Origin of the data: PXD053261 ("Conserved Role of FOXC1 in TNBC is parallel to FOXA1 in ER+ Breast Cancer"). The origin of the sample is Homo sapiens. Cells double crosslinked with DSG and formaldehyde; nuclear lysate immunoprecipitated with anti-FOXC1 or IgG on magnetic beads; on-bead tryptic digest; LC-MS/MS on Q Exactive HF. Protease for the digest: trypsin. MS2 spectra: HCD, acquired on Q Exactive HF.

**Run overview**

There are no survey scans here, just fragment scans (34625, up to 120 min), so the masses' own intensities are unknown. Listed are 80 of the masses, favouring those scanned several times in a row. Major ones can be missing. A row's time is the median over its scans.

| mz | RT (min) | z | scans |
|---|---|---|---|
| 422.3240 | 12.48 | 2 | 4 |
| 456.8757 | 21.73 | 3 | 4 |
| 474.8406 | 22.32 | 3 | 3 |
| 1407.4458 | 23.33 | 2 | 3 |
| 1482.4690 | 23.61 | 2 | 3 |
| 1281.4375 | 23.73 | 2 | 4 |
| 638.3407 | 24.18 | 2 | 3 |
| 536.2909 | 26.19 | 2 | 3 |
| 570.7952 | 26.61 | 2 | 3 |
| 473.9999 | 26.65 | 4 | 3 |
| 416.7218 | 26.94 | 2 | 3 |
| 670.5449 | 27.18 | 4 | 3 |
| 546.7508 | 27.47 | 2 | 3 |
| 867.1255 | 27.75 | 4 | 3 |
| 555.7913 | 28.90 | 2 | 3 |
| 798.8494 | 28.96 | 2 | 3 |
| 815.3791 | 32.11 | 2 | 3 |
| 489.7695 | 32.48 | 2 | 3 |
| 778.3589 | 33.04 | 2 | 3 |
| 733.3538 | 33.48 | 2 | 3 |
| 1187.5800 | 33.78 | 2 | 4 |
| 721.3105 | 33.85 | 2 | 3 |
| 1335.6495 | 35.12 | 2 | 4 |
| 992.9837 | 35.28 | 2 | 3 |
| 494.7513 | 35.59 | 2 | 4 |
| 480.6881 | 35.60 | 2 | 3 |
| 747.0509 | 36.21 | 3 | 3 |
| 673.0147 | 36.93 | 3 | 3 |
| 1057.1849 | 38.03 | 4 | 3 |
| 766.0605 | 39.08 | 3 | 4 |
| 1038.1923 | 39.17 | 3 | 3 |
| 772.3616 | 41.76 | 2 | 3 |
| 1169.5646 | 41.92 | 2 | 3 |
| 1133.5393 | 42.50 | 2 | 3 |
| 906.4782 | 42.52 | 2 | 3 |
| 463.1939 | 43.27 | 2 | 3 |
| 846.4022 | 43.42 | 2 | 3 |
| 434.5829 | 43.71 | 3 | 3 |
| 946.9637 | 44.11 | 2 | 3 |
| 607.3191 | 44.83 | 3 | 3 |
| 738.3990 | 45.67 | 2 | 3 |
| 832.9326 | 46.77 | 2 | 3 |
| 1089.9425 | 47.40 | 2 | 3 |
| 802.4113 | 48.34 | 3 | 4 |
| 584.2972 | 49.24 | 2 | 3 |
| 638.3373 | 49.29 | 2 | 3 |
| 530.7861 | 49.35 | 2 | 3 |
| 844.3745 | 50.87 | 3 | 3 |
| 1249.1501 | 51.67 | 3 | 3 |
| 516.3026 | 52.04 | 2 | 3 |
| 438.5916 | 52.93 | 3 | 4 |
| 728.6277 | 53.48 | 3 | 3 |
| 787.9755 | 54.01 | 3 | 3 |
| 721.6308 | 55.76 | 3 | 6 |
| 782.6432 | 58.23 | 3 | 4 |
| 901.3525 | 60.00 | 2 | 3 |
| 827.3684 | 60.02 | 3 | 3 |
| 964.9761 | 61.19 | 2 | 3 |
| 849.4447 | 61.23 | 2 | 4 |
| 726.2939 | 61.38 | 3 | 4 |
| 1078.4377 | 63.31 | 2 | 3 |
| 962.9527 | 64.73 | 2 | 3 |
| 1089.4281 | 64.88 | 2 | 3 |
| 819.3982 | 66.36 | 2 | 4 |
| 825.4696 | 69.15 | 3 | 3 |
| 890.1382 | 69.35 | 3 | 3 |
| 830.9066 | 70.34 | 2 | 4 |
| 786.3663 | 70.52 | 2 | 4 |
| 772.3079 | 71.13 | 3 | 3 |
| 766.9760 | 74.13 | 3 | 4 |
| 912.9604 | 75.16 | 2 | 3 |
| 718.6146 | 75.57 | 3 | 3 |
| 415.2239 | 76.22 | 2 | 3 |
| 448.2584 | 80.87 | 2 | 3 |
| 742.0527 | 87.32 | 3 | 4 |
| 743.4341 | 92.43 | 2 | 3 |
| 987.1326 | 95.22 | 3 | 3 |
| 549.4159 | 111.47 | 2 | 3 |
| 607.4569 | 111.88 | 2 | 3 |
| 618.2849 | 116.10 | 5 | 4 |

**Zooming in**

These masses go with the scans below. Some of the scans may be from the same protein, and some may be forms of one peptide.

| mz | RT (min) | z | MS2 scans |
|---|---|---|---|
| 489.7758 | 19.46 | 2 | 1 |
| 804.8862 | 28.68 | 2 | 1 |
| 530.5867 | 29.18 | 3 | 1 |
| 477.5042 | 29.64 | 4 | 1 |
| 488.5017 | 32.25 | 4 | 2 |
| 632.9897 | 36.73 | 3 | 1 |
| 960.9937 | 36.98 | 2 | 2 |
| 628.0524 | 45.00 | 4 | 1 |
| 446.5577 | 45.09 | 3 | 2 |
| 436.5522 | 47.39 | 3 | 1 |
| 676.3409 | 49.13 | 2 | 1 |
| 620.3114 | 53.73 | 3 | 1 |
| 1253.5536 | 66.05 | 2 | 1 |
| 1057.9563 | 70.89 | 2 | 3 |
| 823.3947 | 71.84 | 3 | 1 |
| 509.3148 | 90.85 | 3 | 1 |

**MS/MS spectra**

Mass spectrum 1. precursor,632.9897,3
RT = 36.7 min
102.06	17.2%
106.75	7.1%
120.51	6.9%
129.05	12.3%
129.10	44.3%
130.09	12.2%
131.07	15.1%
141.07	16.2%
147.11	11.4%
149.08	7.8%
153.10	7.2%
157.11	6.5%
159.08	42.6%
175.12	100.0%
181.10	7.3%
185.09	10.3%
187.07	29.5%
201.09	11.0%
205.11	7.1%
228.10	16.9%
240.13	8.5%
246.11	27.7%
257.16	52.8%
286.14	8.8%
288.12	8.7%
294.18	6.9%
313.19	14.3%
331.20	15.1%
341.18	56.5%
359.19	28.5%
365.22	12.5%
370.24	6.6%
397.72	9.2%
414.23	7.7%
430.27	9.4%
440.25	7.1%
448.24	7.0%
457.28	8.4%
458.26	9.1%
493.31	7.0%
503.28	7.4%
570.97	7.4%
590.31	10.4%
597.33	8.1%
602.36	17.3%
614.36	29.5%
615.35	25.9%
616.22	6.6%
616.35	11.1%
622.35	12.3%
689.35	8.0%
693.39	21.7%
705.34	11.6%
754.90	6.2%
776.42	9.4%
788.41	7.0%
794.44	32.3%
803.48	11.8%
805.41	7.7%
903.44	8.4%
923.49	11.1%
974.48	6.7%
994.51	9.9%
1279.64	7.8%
Ions assigned: y(1)-18 = 129.10 | a(2) = 159.08 | y(7) = 794.44 | b(2) = 187.07 | y(6) = 693.39 | immonium E = 102.06 | internal TTK = 331.20 | internal TTK-18 = 313.19 | y(3) = 365.22 | y(5) = 622.35 | y(1)-17 = 130.09 | y(1) = 147.11 | y(8) = 923.49 | y(9) = 994.51 | y(7)-18 = 776.42 | y(7)(2+) = 397.72 | internal AVD = 286.14 | b(3) = 288.12 | b(9) = 903.44 | b(7) = 689.35 | y(12) = 1279.64 | internal KAVD = 414.23 | y(16)(3+) = 570.97 | y(4) = 493.31 | b(8) = 788.41 | y(2) = 294.18 | b(10) = 974.48 | y(14)(2+) = 754.90
Shortlist:
* GETTTKAVDAETAEKAFK | very high
Source protein: Immunoglobulin G-binding protein G (spg, P06654, Streptococcus sp.), a common contaminant

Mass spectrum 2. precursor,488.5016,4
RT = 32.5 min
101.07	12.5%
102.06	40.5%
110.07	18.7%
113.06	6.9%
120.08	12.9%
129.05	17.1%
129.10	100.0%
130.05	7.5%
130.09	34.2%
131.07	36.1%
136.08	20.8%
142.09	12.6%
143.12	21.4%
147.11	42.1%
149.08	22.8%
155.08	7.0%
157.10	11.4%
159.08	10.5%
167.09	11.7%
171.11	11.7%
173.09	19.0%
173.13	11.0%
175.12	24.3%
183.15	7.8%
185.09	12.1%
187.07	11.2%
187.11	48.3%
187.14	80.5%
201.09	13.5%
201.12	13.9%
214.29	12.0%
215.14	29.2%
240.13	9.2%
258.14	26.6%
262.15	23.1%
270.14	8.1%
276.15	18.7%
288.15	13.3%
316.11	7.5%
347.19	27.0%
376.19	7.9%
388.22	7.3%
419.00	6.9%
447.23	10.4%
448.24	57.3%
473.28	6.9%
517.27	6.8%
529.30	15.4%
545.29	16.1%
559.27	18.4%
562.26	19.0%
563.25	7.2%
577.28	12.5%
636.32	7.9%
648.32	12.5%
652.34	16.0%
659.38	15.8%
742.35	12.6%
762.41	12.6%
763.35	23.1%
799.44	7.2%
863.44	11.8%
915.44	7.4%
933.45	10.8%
Ions assigned: y(1)-18 = 129.10 | a(2) = 187.14 | y(4) = 448.24 | y(1) = 147.11 | immonium E = 102.06 | y(1)-17 = 130.09 | b(2) = 215.14 | y(3) = 347.19 | y(2)-18 = 258.14 | y(7) = 763.35 | y(2) = 276.15 | y(5)-18 = 559.27 | b(10)(2+) = 545.29 | b(12)(2+) = 652.34 | b(5) = 529.30 | y(5) = 577.28 | y(6) = 648.32 | y(9) = 933.45 | internal DAE = 316.11 | y(9)-18 = 915.44
Shortlist:
* TLKGETTTK[Carboxymethyl]AVDAETAEK | moderate
Source protein: Immunoglobulin G-binding protein G (spg, P06654, Streptococcus sp.), a common contaminant, if the peptide is right

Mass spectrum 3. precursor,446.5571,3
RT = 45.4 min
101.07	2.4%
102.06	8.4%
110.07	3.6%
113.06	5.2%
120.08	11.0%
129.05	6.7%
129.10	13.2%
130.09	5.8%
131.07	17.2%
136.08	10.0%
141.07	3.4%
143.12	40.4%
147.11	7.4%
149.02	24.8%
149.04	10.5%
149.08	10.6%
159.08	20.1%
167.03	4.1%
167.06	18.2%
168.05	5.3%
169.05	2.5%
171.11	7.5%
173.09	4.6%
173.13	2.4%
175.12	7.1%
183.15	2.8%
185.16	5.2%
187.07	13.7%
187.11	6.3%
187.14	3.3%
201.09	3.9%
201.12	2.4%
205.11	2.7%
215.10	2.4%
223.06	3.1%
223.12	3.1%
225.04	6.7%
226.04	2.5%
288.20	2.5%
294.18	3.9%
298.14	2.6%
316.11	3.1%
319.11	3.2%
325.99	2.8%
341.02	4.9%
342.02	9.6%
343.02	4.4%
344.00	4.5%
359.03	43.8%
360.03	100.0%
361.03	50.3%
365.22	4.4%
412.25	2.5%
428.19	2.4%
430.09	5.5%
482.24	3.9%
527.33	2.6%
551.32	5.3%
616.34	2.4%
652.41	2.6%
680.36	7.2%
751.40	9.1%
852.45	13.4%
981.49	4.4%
Compared with scan 1, this peptide measures about 559.30 Da lighter. The peaks in common include scan 1's y(1), y(2) and y(3).
Ions assigned: a(2) = 143.12 | y(7) = 852.45 | y(1)-18 = 129.10 | immonium F = 120.08 | y(6) = 751.40 | immonium E = 102.06 | b(2) = 171.11 | y(1) = 147.11 | y(5) = 680.36 | y(1)-17 = 130.09 | y(4) = 551.32 | y(3) = 365.22 | y(8) = 981.49 | y(8)-18(2+) = 482.24 | y(2) = 294.18 | internal DAE = 316.11
Shortlist:
* AVDAETAEK[Carboxymethyl]AFK | moderate
Source protein: Immunoglobulin G-binding protein G (spg, P06654, Streptococcus sp.), a common contaminant, if the peptide is right

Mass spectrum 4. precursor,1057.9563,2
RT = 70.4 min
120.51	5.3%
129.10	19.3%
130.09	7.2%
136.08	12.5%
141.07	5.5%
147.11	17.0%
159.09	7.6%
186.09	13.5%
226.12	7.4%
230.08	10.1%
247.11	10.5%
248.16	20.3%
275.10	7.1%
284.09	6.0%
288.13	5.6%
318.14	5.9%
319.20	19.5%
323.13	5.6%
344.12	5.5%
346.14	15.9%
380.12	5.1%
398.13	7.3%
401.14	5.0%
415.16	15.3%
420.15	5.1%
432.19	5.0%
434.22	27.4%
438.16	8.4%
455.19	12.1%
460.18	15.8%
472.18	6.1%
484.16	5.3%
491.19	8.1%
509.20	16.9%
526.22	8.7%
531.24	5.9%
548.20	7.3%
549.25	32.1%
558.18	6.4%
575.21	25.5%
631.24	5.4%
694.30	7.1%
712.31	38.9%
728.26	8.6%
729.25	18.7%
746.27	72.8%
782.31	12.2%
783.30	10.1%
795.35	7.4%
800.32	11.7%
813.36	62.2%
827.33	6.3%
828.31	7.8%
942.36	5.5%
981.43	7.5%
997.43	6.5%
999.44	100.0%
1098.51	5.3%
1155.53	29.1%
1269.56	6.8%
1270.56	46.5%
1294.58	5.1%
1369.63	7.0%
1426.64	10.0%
Ions assigned: y(8) = 999.44 | b(7) = 746.27 | y(7) = 813.36 | y(11) = 1270.56 | y(6) = 712.31 | y(5) = 549.25 | y(10) = 1155.53 | y(4) = 434.22 | b(5) = 575.21 | y(2) = 248.16 | y(3) = 319.20 | y(1)-18 = 129.10 | b(7)-17 = 729.25 | y(1) = 147.11 | b(3) = 346.14 | b(4) = 460.18 | internal AN = 186.09 | immonium Y = 136.08 | a(2) = 247.11 | internal ND = 230.08 | y(13) = 1426.64 | b(7)-18 = 728.26 | b(8)-17 = 828.31 | immonium W = 159.09 | y(8)-18 = 981.43 | y(7)-18 = 795.35 | y(1)-17 = 130.09 | y(6)-18 = 694.30 | b(2) = 275.10 | y(12) = 1369.63 | b(5)-17 = 558.18 | b(8)-18 = 827.33 | a(3) = 318.14 | y(5)-18 = 531.24 | internal WT = 288.13 | internal NDN = 344.12 | b(9)-18 = 942.36 | y(9) = 1098.51 | a(4) = 432.19 | internal NDNG = 401.14
Shortlist:
* [Gln->pyro-Glu]-QYANDNGVDGVWTYDDATK | very high
Source protein: Immunoglobulin G-binding protein G (spg, P06654, Streptococcus sp.), a common contaminant

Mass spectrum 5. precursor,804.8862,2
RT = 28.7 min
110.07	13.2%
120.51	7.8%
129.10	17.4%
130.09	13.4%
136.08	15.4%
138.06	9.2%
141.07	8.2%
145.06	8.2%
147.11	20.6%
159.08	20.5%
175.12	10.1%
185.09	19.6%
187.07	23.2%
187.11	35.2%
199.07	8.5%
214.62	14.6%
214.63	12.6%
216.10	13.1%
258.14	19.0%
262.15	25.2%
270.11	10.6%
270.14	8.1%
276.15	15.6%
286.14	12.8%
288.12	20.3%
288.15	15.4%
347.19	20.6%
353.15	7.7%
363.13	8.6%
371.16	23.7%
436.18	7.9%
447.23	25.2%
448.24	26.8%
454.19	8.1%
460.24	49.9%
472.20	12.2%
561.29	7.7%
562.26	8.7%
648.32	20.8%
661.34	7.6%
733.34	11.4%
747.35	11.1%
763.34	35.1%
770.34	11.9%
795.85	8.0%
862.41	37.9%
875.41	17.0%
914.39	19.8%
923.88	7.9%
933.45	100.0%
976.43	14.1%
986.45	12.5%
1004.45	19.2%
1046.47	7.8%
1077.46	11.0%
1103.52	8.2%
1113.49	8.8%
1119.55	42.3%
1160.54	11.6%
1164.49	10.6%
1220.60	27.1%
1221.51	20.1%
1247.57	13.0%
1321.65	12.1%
Compared with scan 1, the neutral mass is about 288.19 Da lighter. The peaks in common include scan 1's b(2), b(3) and y(1).
Ions assigned: y(9) = 933.45 | internal TTK[Carboxymethyl]A = 460.24 | y(10) = 1119.55 | y(8) = 862.41 | y(7) = 763.34 | y(11) = 1220.60 | y(4) = 448.24 | b(4)-18 = 371.16 | b(2) = 187.07 | y(6) = 648.32 | y(3) = 347.19 | y(1) = 147.11 | a(2) = 159.08 | b(3) = 288.12 | y(2)-18 = 258.14 | y(1)-18 = 129.10 | y(2) = 276.15 | internal TK[Carboxymethyl] = 288.15 | y(1)-17 = 130.09 | internal AVD = 286.14 | b(5)-18 = 472.20 | y(12) = 1321.65 | b(7) = 747.35 | b(3)-18 = 270.11 | internal TK[Carboxymethyl]-18 = 270.14
Shortlist:
* GETTTK[Carboxymethyl]AVDAETAEK | moderate
Source protein: Immunoglobulin G-binding protein G (spg, P06654, Streptococcus sp.), a common contaminant, if the peptide is right

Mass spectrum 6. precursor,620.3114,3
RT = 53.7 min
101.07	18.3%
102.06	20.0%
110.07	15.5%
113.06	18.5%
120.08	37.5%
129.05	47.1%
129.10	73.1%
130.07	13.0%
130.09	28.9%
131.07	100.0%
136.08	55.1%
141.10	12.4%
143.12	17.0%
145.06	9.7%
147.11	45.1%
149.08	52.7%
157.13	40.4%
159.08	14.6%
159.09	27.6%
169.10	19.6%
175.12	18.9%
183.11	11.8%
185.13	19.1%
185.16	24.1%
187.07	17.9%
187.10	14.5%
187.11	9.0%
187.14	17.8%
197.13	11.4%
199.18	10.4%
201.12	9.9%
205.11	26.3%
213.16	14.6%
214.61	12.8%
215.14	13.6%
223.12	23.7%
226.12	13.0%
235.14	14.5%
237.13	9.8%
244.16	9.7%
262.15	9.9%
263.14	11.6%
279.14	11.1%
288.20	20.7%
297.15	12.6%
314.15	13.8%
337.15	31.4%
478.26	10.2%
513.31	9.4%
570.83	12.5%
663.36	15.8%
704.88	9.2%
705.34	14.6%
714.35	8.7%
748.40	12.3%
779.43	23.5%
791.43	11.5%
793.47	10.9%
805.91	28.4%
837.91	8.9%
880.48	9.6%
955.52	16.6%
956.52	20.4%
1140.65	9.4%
Ions assigned: a(2) = 157.13 | y(14)-64(2+) = 805.91 | y(2) = 288.20 | immonium E = 102.06 | b(2) = 185.13 | y(1) = 175.12 | immonium Q = 101.07 | y(11)(2+) = 663.36 | y(9)(2+) = 570.83 | y(8)(2+) = 513.31 | y(14)(2+) = 837.91
Shortlist:
* ALN[Deamidated]SM[Oxidation]GQDLERPLELR | low
Source protein: Desmoglein-1 (DSG1, Q02413), a common contaminant, if the peptide is right

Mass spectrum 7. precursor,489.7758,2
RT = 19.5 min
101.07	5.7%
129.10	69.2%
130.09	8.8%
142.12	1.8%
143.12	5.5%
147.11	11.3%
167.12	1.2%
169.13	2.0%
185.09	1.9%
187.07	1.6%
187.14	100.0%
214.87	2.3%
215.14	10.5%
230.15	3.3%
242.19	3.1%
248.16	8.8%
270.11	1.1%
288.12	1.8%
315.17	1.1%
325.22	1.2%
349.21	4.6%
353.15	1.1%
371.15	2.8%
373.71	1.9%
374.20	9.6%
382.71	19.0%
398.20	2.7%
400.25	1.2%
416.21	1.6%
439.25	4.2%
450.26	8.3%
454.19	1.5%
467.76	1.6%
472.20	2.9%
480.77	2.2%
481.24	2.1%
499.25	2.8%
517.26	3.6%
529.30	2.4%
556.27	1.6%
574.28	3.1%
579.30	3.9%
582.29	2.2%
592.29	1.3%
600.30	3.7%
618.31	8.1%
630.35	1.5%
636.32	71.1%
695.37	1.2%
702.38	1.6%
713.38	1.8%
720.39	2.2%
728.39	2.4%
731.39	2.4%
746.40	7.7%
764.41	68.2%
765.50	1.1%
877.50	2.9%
Ions assigned: a(2) = 187.14 | y(6) = 636.32 | y(1)-18 = 129.10 | y(7) = 764.41 | y(7)(2+) = 382.71 | y(1) = 147.11 | b(2) = 215.14 | y(7)-17(2+) = 374.20 | y(1)-17 = 130.09 | y(2) = 248.16 | y(4) = 450.26 | y(6)-18 = 618.31 | y(7)-18 = 746.40 | y(3) = 349.21 | y(8)(2+) = 439.25 | y(5) = 579.30 | y(2)-18 = 230.15 | internal LK = 242.19 | y(8) = 877.50 | b(5) = 529.30 | b(7) = 731.39 | parent-18(2+) = 480.77 | y(7)-18(2+) = 373.71 | internal GET = 288.12 | b(7)-18 = 713.38 | internal KGET = 416.21 | internal GE = 187.07 | b(6) = 630.35 | b(3)-18 = 325.22 | b(4) = 400.25 | internal GET-18 = 270.11 | internal KGE = 315.17
Shortlist:
* TLKGETTTK | very high
Source protein: Immunoglobulin G-binding protein G (spg, P06654, Streptococcus sp.), a common contaminant

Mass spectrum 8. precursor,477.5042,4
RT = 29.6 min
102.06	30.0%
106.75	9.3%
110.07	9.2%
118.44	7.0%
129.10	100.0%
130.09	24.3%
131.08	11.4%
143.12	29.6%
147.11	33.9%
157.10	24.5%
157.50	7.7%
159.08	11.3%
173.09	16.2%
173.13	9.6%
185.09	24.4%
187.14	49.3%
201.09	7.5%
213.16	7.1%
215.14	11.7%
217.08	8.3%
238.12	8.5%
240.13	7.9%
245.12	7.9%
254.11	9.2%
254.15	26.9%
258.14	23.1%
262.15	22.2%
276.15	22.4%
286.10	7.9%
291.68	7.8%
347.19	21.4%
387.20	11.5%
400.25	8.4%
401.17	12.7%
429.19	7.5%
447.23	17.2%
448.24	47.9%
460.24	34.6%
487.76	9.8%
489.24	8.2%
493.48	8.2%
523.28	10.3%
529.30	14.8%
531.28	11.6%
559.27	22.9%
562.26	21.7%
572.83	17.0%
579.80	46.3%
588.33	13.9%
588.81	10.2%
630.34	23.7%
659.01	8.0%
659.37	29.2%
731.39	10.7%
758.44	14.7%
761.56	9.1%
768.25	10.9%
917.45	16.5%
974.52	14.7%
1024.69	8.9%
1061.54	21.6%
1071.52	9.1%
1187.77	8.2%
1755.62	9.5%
Ions assigned: none
Shortlist: no reliable match

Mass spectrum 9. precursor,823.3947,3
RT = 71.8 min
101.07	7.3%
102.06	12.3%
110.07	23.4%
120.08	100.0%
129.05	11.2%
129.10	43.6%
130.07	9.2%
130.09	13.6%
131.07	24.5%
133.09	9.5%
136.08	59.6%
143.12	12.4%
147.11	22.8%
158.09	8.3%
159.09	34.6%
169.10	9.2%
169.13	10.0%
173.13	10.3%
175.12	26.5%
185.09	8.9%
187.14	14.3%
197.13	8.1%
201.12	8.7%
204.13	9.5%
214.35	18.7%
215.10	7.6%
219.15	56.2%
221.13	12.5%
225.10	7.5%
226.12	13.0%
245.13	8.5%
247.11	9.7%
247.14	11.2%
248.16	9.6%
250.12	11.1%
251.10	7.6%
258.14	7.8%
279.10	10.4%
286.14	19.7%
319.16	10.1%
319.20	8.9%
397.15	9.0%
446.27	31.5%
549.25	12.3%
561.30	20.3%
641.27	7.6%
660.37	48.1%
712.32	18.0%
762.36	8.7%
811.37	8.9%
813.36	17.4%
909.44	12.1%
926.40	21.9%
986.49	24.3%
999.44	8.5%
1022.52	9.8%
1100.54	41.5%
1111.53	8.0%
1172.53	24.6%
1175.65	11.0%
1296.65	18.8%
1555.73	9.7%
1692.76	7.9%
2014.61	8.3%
Ions assigned: immonium F = 120.08 | immonium Y = 136.08 | a(2) = 219.15 | y(6) = 660.37 | y(9) = 1100.54 | y(4) = 446.27 | y(1) = 175.12 | b(11) = 1172.53 | y(8) = 986.49 | immonium H = 110.07 | y(5) = 561.30 | internal DGL = 286.14 | y(11) = 1296.65 | b(2) = 247.14 | internal PV-28 = 169.13 | y(14) = 1555.73 | internal HSGD = 397.15 | y(1)-17 = 158.09 | internal PV = 197.13 | y(20)(2+) = 1111.53 | internal VD = 215.10 | internal HS = 225.10
Shortlist:
* FVDGLMIHSGDPVNYYVDTAVR | high
Source protein: Small ribosomal subunit protein uS3 (RPS3, P23396)

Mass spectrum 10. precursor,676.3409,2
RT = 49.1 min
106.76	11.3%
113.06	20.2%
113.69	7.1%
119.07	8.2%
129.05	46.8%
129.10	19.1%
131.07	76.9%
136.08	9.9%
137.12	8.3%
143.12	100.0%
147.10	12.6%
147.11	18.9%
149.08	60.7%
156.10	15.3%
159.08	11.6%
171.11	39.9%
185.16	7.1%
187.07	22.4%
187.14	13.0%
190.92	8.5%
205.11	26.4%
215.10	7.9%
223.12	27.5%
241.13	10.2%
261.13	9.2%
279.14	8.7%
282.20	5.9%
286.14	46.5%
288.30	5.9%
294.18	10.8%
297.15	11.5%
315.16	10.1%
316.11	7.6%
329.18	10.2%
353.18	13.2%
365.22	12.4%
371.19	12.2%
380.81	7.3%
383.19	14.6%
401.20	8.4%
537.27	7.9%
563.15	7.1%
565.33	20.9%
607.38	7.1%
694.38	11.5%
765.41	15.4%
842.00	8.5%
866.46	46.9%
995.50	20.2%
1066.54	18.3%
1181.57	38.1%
Compared with scan 1, this peptide measures about 545.28 Da lighter. The peaks in common include that scan's y(1), y(2) and y(3).
Ions assigned: a(2) = 143.12 | y(7) = 866.46 | b(3) = 286.14 | b(2) = 171.11 | y(10) = 1181.57 | internal DA = 187.07 | y(4) = 565.33 | y(8) = 995.50 | y(1)-18 = 129.10 | y(1) = 147.11 | y(9) = 1066.54 | y(6) = 765.41 | internal AEK[Lactyl]-18 = 383.19 | y(3) = 365.22 | internal DA-28 = 159.08 | y(5) = 694.38 | y(2) = 294.18 | internal AEK[Lactyl] = 401.20 | internal VD = 215.10 | internal DAE = 316.11
Shortlist:
* AVDAETAEK[Lactyl]AFK | moderate
Source protein: Immunoglobulin G-binding protein G (spg, P06654, Streptococcus sp.), a common contaminant, if the peptide is right

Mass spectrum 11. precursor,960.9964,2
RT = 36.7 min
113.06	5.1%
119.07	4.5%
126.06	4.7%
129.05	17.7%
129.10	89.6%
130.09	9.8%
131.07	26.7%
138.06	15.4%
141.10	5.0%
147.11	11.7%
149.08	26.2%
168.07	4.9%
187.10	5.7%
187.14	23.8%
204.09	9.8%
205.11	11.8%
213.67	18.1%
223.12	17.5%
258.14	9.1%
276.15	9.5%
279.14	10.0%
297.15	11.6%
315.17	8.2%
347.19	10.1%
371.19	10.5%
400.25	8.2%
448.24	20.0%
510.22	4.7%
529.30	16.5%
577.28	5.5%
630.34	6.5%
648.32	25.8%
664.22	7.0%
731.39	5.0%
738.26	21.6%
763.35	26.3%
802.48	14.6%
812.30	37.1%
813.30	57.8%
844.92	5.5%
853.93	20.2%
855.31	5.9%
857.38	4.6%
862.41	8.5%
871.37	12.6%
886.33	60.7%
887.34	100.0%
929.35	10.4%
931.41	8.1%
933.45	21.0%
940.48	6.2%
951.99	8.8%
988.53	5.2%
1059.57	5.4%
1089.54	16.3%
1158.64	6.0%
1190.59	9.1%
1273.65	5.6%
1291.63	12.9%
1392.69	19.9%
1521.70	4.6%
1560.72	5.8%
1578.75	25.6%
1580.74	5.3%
Compared with scan 7, the neutral mass is about 942.44 Da heavier. Shared peaks include scan 7's b(4), b(5), b(6), b(7) and y(1). Moved by the same mass, divided by the ion's charge: that scan's y(2) to 1190.59 (y(11) here), y(3) to 1291.63 (y(12) here), y(4) to 1392.69 (y(13) here), y(6) to 1578.75 (y(15) here), y(7)(2+) to 853.93 (y(16)(2+) here).
Ions assigned: y(1)-18 = 129.10 | y(7) = 763.35 | y(6) = 648.32 | y(15) = 1578.75 | a(2) = 187.14 | y(9) = 933.45 | y(16)(2+) = 853.93 | y(4) = 448.24 | y(13) = 1392.69 | b(5) = 529.30 | y(10) = 1089.54 | y(12) = 1291.63 | y(1) = 147.11 | internal KGE-18 = 297.15 | y(3) = 347.19 | y(1)-17 = 130.09 | y(2) = 276.15 | y(11) = 1190.59 | y(2)-18 = 258.14 | parent-18(2+) = 951.99 | y(8) = 862.41 | b(4) = 400.25 | internal KGE = 315.17 | b(6) = 630.34 | b(11) = 1158.64 | b(12) = 1273.65 | y(16)-18(2+) = 844.92 | y(5) = 577.28 | b(10) = 1059.57 | b(9) = 988.53 | b(7) = 731.39
Shortlist:
* TLKGETTTK[Formyl]AVDAETAEK | high
Source protein: Immunoglobulin G-binding protein G (spg, P06654, Streptococcus sp.), a common contaminant

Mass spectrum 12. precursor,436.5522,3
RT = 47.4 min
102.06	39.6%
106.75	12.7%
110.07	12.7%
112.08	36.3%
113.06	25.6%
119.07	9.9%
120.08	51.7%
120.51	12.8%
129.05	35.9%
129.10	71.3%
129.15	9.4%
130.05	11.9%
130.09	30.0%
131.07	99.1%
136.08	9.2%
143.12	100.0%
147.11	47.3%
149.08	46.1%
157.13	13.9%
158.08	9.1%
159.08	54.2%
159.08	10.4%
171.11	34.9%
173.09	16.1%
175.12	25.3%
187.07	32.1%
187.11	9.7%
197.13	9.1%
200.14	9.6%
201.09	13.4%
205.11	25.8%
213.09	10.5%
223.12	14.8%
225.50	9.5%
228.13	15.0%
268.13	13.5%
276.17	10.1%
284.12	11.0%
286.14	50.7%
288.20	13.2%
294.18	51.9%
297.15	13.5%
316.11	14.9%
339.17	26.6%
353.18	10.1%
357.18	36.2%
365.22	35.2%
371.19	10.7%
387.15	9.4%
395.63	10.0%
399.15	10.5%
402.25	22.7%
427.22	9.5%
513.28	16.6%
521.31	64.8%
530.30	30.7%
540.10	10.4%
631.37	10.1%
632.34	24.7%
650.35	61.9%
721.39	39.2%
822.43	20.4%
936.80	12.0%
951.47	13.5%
Against scan 1, the neutral mass is about 589.31 Da lighter. Recurring here: that scan's y(1), y(2) and y(3).
Ions assigned: a(2) = 143.12 | y(1)-18 = 129.10 | y(4) = 521.31 | y(5) = 650.35 | internal DA-28 = 159.08 | y(2) = 294.18 | immonium F = 120.08 | b(3) = 286.14 | y(1) = 147.11 | immonium E = 102.06 | y(6) = 721.39 | b(4) = 357.18 | y(3) = 365.22 | b(2) = 171.11 | internal DA = 187.07 | y(1)-17 = 130.09 | b(4)-18 = 339.17 | y(5)-18 = 632.34 | y(7) = 822.43 | internal TA = 173.09 | internal K[Formyl]A = 228.13 | internal DAE = 316.11 | b(3)-18 = 268.13 | internal AE = 201.09 | y(2)-18 = 276.17 | internal K[Formyl]A-28 = 200.14
Shortlist:
* AVDAETAEK[Formyl]AFK | high
Source protein: Immunoglobulin G-binding protein G (spg, P06654, Streptococcus sp.), a common contaminant

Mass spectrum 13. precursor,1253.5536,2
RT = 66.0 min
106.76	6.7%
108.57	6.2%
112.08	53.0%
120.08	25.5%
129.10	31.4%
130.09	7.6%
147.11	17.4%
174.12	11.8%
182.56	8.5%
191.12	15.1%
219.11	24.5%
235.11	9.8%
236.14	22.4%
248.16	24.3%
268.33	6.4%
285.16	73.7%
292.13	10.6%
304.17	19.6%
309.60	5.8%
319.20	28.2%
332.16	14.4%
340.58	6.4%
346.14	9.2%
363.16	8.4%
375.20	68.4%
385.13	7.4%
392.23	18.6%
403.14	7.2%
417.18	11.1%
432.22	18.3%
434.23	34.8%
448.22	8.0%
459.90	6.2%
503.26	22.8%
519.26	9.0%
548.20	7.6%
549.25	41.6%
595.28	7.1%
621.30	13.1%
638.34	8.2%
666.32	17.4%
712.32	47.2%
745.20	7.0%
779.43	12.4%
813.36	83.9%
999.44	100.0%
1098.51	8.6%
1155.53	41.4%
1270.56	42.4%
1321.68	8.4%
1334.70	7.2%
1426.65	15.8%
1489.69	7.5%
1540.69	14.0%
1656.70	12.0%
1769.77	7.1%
Compared with scan 4, the neutral mass is about 391.19 Da heavier. Shared peaks include scan 4's y(5), y(6), y(7), y(8), y(9), y(10), y(11) and y(13).
Ions assigned: y(8) = 999.44 | y(7) = 813.36 | internal K[Formyl]Q = 285.16 | b(3) = 375.20 | y(6) = 712.32 | y(11) = 1270.56 | y(5) = 549.25 | y(10) = 1155.53 | y(4) = 434.23 | y(1)-18 = 129.10 | y(3) = 319.20 | immonium F = 120.08 | b(2) = 219.11 | y(2) = 248.16 | b(4) = 503.26 | internal FK[Formyl] = 304.17 | internal FK[Formyl]Q = 432.22 | b(5) = 666.32 | y(1) = 147.11 | y(13) = 1426.65 | a(2) = 191.12 | y(14) = 1540.69 | internal QY = 292.13 | internal YA = 235.11 | internal K[Formyl]QYA = 519.26 | y(9) = 1098.51 | internal QYA = 363.16 | internal K[Formyl]QY = 448.22 | y(1)-17 = 130.09 | internal DDAT = 403.14 | internal FK[Formyl]QY = 595.28 | y(16) = 1769.77
Shortlist:
* AFK[Formyl]QYANDNGVDGVWTYDDATK | high
Source protein: Immunoglobulin G-binding protein G (spg, P06654, Streptococcus sp.), a common contaminant

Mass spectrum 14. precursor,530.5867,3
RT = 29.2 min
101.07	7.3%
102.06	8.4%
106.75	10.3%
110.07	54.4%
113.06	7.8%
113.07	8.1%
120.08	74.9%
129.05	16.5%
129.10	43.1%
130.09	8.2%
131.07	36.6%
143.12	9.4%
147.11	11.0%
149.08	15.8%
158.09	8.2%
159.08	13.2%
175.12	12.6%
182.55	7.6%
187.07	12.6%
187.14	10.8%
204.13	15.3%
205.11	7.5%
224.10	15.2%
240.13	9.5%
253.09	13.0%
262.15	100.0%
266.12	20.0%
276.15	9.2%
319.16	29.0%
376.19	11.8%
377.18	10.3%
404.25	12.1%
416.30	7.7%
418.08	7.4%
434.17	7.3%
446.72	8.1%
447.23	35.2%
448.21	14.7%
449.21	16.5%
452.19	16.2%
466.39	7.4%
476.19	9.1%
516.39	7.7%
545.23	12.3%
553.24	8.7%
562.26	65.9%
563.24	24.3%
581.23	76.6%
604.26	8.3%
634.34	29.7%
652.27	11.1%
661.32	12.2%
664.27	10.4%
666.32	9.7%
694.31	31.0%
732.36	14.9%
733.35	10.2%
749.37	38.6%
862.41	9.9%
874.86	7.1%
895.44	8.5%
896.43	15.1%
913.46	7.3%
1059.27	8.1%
Ions assigned: b(5) = 581.23 | immonium F = 120.08 | immonium H = 110.07 | y(1)-18 = 129.10 | y(6) = 749.37 | b(6) = 694.31 | y(5) = 634.34 | b(2) = 266.12 | b(4) = 452.19 | y(7) = 896.43 | y(3) = 404.25 | y(1) = 147.11 | a(6) = 666.32 | y(2) = 276.15 | a(5) = 553.24 | immonium E = 102.06 | y(1)-17 = 130.09 | b(4)-18 = 434.17 | immonium Q = 101.07
Shortlist:
* HQEGEIFDTEKEK | very high
Source protein: Large ribosomal subunit protein eL6 (RPL6, Q02878)

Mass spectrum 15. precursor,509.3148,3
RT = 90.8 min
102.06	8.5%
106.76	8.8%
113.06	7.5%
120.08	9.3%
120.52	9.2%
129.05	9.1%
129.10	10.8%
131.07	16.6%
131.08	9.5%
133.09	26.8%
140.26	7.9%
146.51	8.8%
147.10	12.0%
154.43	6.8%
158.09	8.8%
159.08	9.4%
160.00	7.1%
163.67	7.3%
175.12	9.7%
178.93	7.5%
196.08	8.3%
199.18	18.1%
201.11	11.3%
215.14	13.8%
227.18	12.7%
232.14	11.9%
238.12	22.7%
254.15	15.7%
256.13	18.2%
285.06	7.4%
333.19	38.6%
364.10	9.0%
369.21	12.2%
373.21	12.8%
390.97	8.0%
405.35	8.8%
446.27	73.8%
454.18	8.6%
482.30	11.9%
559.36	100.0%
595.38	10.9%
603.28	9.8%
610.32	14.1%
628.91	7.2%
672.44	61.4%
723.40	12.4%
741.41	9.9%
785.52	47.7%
Ions assigned: y(5) = 559.36 | y(4) = 446.27 | y(6) = 672.44 | y(7) = 785.52 | y(3) = 333.19 | internal TPG-18 = 238.12 | internal TPG = 256.13 | internal IL-28 = 199.18 | b(3)-18 = 254.15 | b(7)-18 = 610.32 | internal IT = 215.14 | b(4) = 373.21 | internal IL = 227.18 | b(8)-18 = 723.40 | internal ITPG = 369.21 | internal PGTIL = 482.30 | y(2) = 232.14 | internal PGTILI = 595.38 | b(8) = 741.41 | y(1) = 175.12 | a(2) = 131.08 | b(2) = 159.08 | y(1)-17 = 158.09
Shortlist:
* ASITPGTILIILTGR | very high
Source protein: Large ribosomal subunit protein eL6 (RPL6, Q02878)

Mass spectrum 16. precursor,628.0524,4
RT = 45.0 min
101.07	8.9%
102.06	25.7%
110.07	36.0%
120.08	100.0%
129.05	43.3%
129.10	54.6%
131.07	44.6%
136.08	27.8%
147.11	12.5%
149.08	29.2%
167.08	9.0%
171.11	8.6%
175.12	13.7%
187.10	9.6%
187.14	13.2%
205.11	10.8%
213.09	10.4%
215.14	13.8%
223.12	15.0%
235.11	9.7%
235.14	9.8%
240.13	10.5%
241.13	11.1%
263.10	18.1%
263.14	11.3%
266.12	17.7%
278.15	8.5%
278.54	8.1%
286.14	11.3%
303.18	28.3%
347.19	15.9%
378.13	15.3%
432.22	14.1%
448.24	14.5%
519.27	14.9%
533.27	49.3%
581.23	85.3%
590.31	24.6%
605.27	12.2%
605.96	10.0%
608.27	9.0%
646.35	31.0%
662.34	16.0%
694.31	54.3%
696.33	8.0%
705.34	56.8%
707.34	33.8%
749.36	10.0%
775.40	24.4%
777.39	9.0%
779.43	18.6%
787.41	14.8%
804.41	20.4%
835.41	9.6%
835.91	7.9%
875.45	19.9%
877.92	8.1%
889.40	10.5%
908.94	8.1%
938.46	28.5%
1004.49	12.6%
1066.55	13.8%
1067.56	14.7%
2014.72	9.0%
Relative to scan 14, this peptide measures about 919.44 Da heavier. Shared peaks include that scan's b(2), b(5) and b(6). Shifted by that mass: that scan's y(1) to 1066.55 (y(8) here).
Ions assigned: immonium F = 120.08 | b(5) = 581.23 | b(6) = 694.31 | y(4) = 533.27 | immonium H = 110.07 | y(5) = 646.35 | y(7) = 938.46 | y(2) = 303.18 | immonium Y = 136.08 | immonium E = 102.06 | y(6) = 775.40 | internal FD = 263.10 | b(2) = 266.12 | y(10)(2+) = 662.34 | y(8) isotope = 1067.56 | y(3) = 432.22 | internal IT = 215.14 | y(8) = 1066.55 | y(1) = 175.12 | internal IT-28 = 187.14 | y(14)(3+) = 605.96 | internal FD-28 = 235.11 | y(12)(2+) = 777.39 | immonium Q = 101.07
Shortlist:
* HQEGEIFDTEKEKYEITEQR | very high
Source protein: Large ribosomal subunit protein eL6 (RPL6, Q02878)

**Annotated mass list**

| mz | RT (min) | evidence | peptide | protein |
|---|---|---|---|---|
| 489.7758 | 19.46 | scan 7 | TLKGETTTK | spg of Streptococcus sp., a contaminant |
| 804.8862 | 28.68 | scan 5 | GETTTK[Carboxymethyl]AVDAETAEK (uncertain) | spg of Streptococcus sp., a contaminant, if the peptide is right |
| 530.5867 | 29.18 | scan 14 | HQEGEIFDTEKEK | RPL6 |
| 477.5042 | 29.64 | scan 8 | unknown | - |
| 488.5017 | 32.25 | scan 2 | TLKGETTTK[Carboxymethyl]AVDAETAEK (uncertain) | spg of Streptococcus sp., a contaminant, if the peptide is right |
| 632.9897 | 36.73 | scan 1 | GETTTKAVDAETAEKAFK | spg of Streptococcus sp., a contaminant |
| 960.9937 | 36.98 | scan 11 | TLKGETTTK[Formyl]AVDAETAEK | spg of Streptococcus sp., a contaminant |
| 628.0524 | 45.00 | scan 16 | HQEGEIFDTEKEKYEITEQR | RPL6 |
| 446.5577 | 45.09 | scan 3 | AVDAETAEK[Carboxymethyl]AFK (uncertain) | spg of Streptococcus sp., a contaminant, if the peptide is right |
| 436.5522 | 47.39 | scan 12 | AVDAETAEK[Formyl]AFK | spg of Streptococcus sp., a contaminant |
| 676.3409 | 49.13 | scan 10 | AVDAETAEK[Lactyl]AFK (uncertain) | spg of Streptococcus sp., a contaminant, if the peptide is right |
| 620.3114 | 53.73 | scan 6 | ALN[Deamidated]SM[Oxidation]GQDLERPLELR (uncertain) | DSG1, a contaminant, if the peptide is right |
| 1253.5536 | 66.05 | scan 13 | AFK[Formyl]QYANDNGVDGVWTYDDATK | spg of Streptococcus sp., a contaminant |
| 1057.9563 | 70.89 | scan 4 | [Gln->pyro-Glu]-QYANDNGVDGVWTYDDATK | spg of Streptococcus sp., a contaminant |
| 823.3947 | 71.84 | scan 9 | FVDGLMIHSGDPVNYYVDTAVR | RPS3 |
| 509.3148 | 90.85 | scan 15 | ASITPGTILIILTGR | RPL6 |

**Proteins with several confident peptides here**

- Scans 1, 4, 7, 11, 12 and 13: 6 peptides of Immunoglobulin G-binding protein G (spg, P06654, Streptococcus sp.), a common contaminant. These scans cover residues 307-346 of its 448 residues. Scans 2, 3, 5 and 10 may belong here too.
- Scans 14, 15 and 16: 3 peptides of Large ribosomal subunit protein eL6 (RPL6, Q02878). These scans cover residues 142-156 and 227-246 of its 288 residues.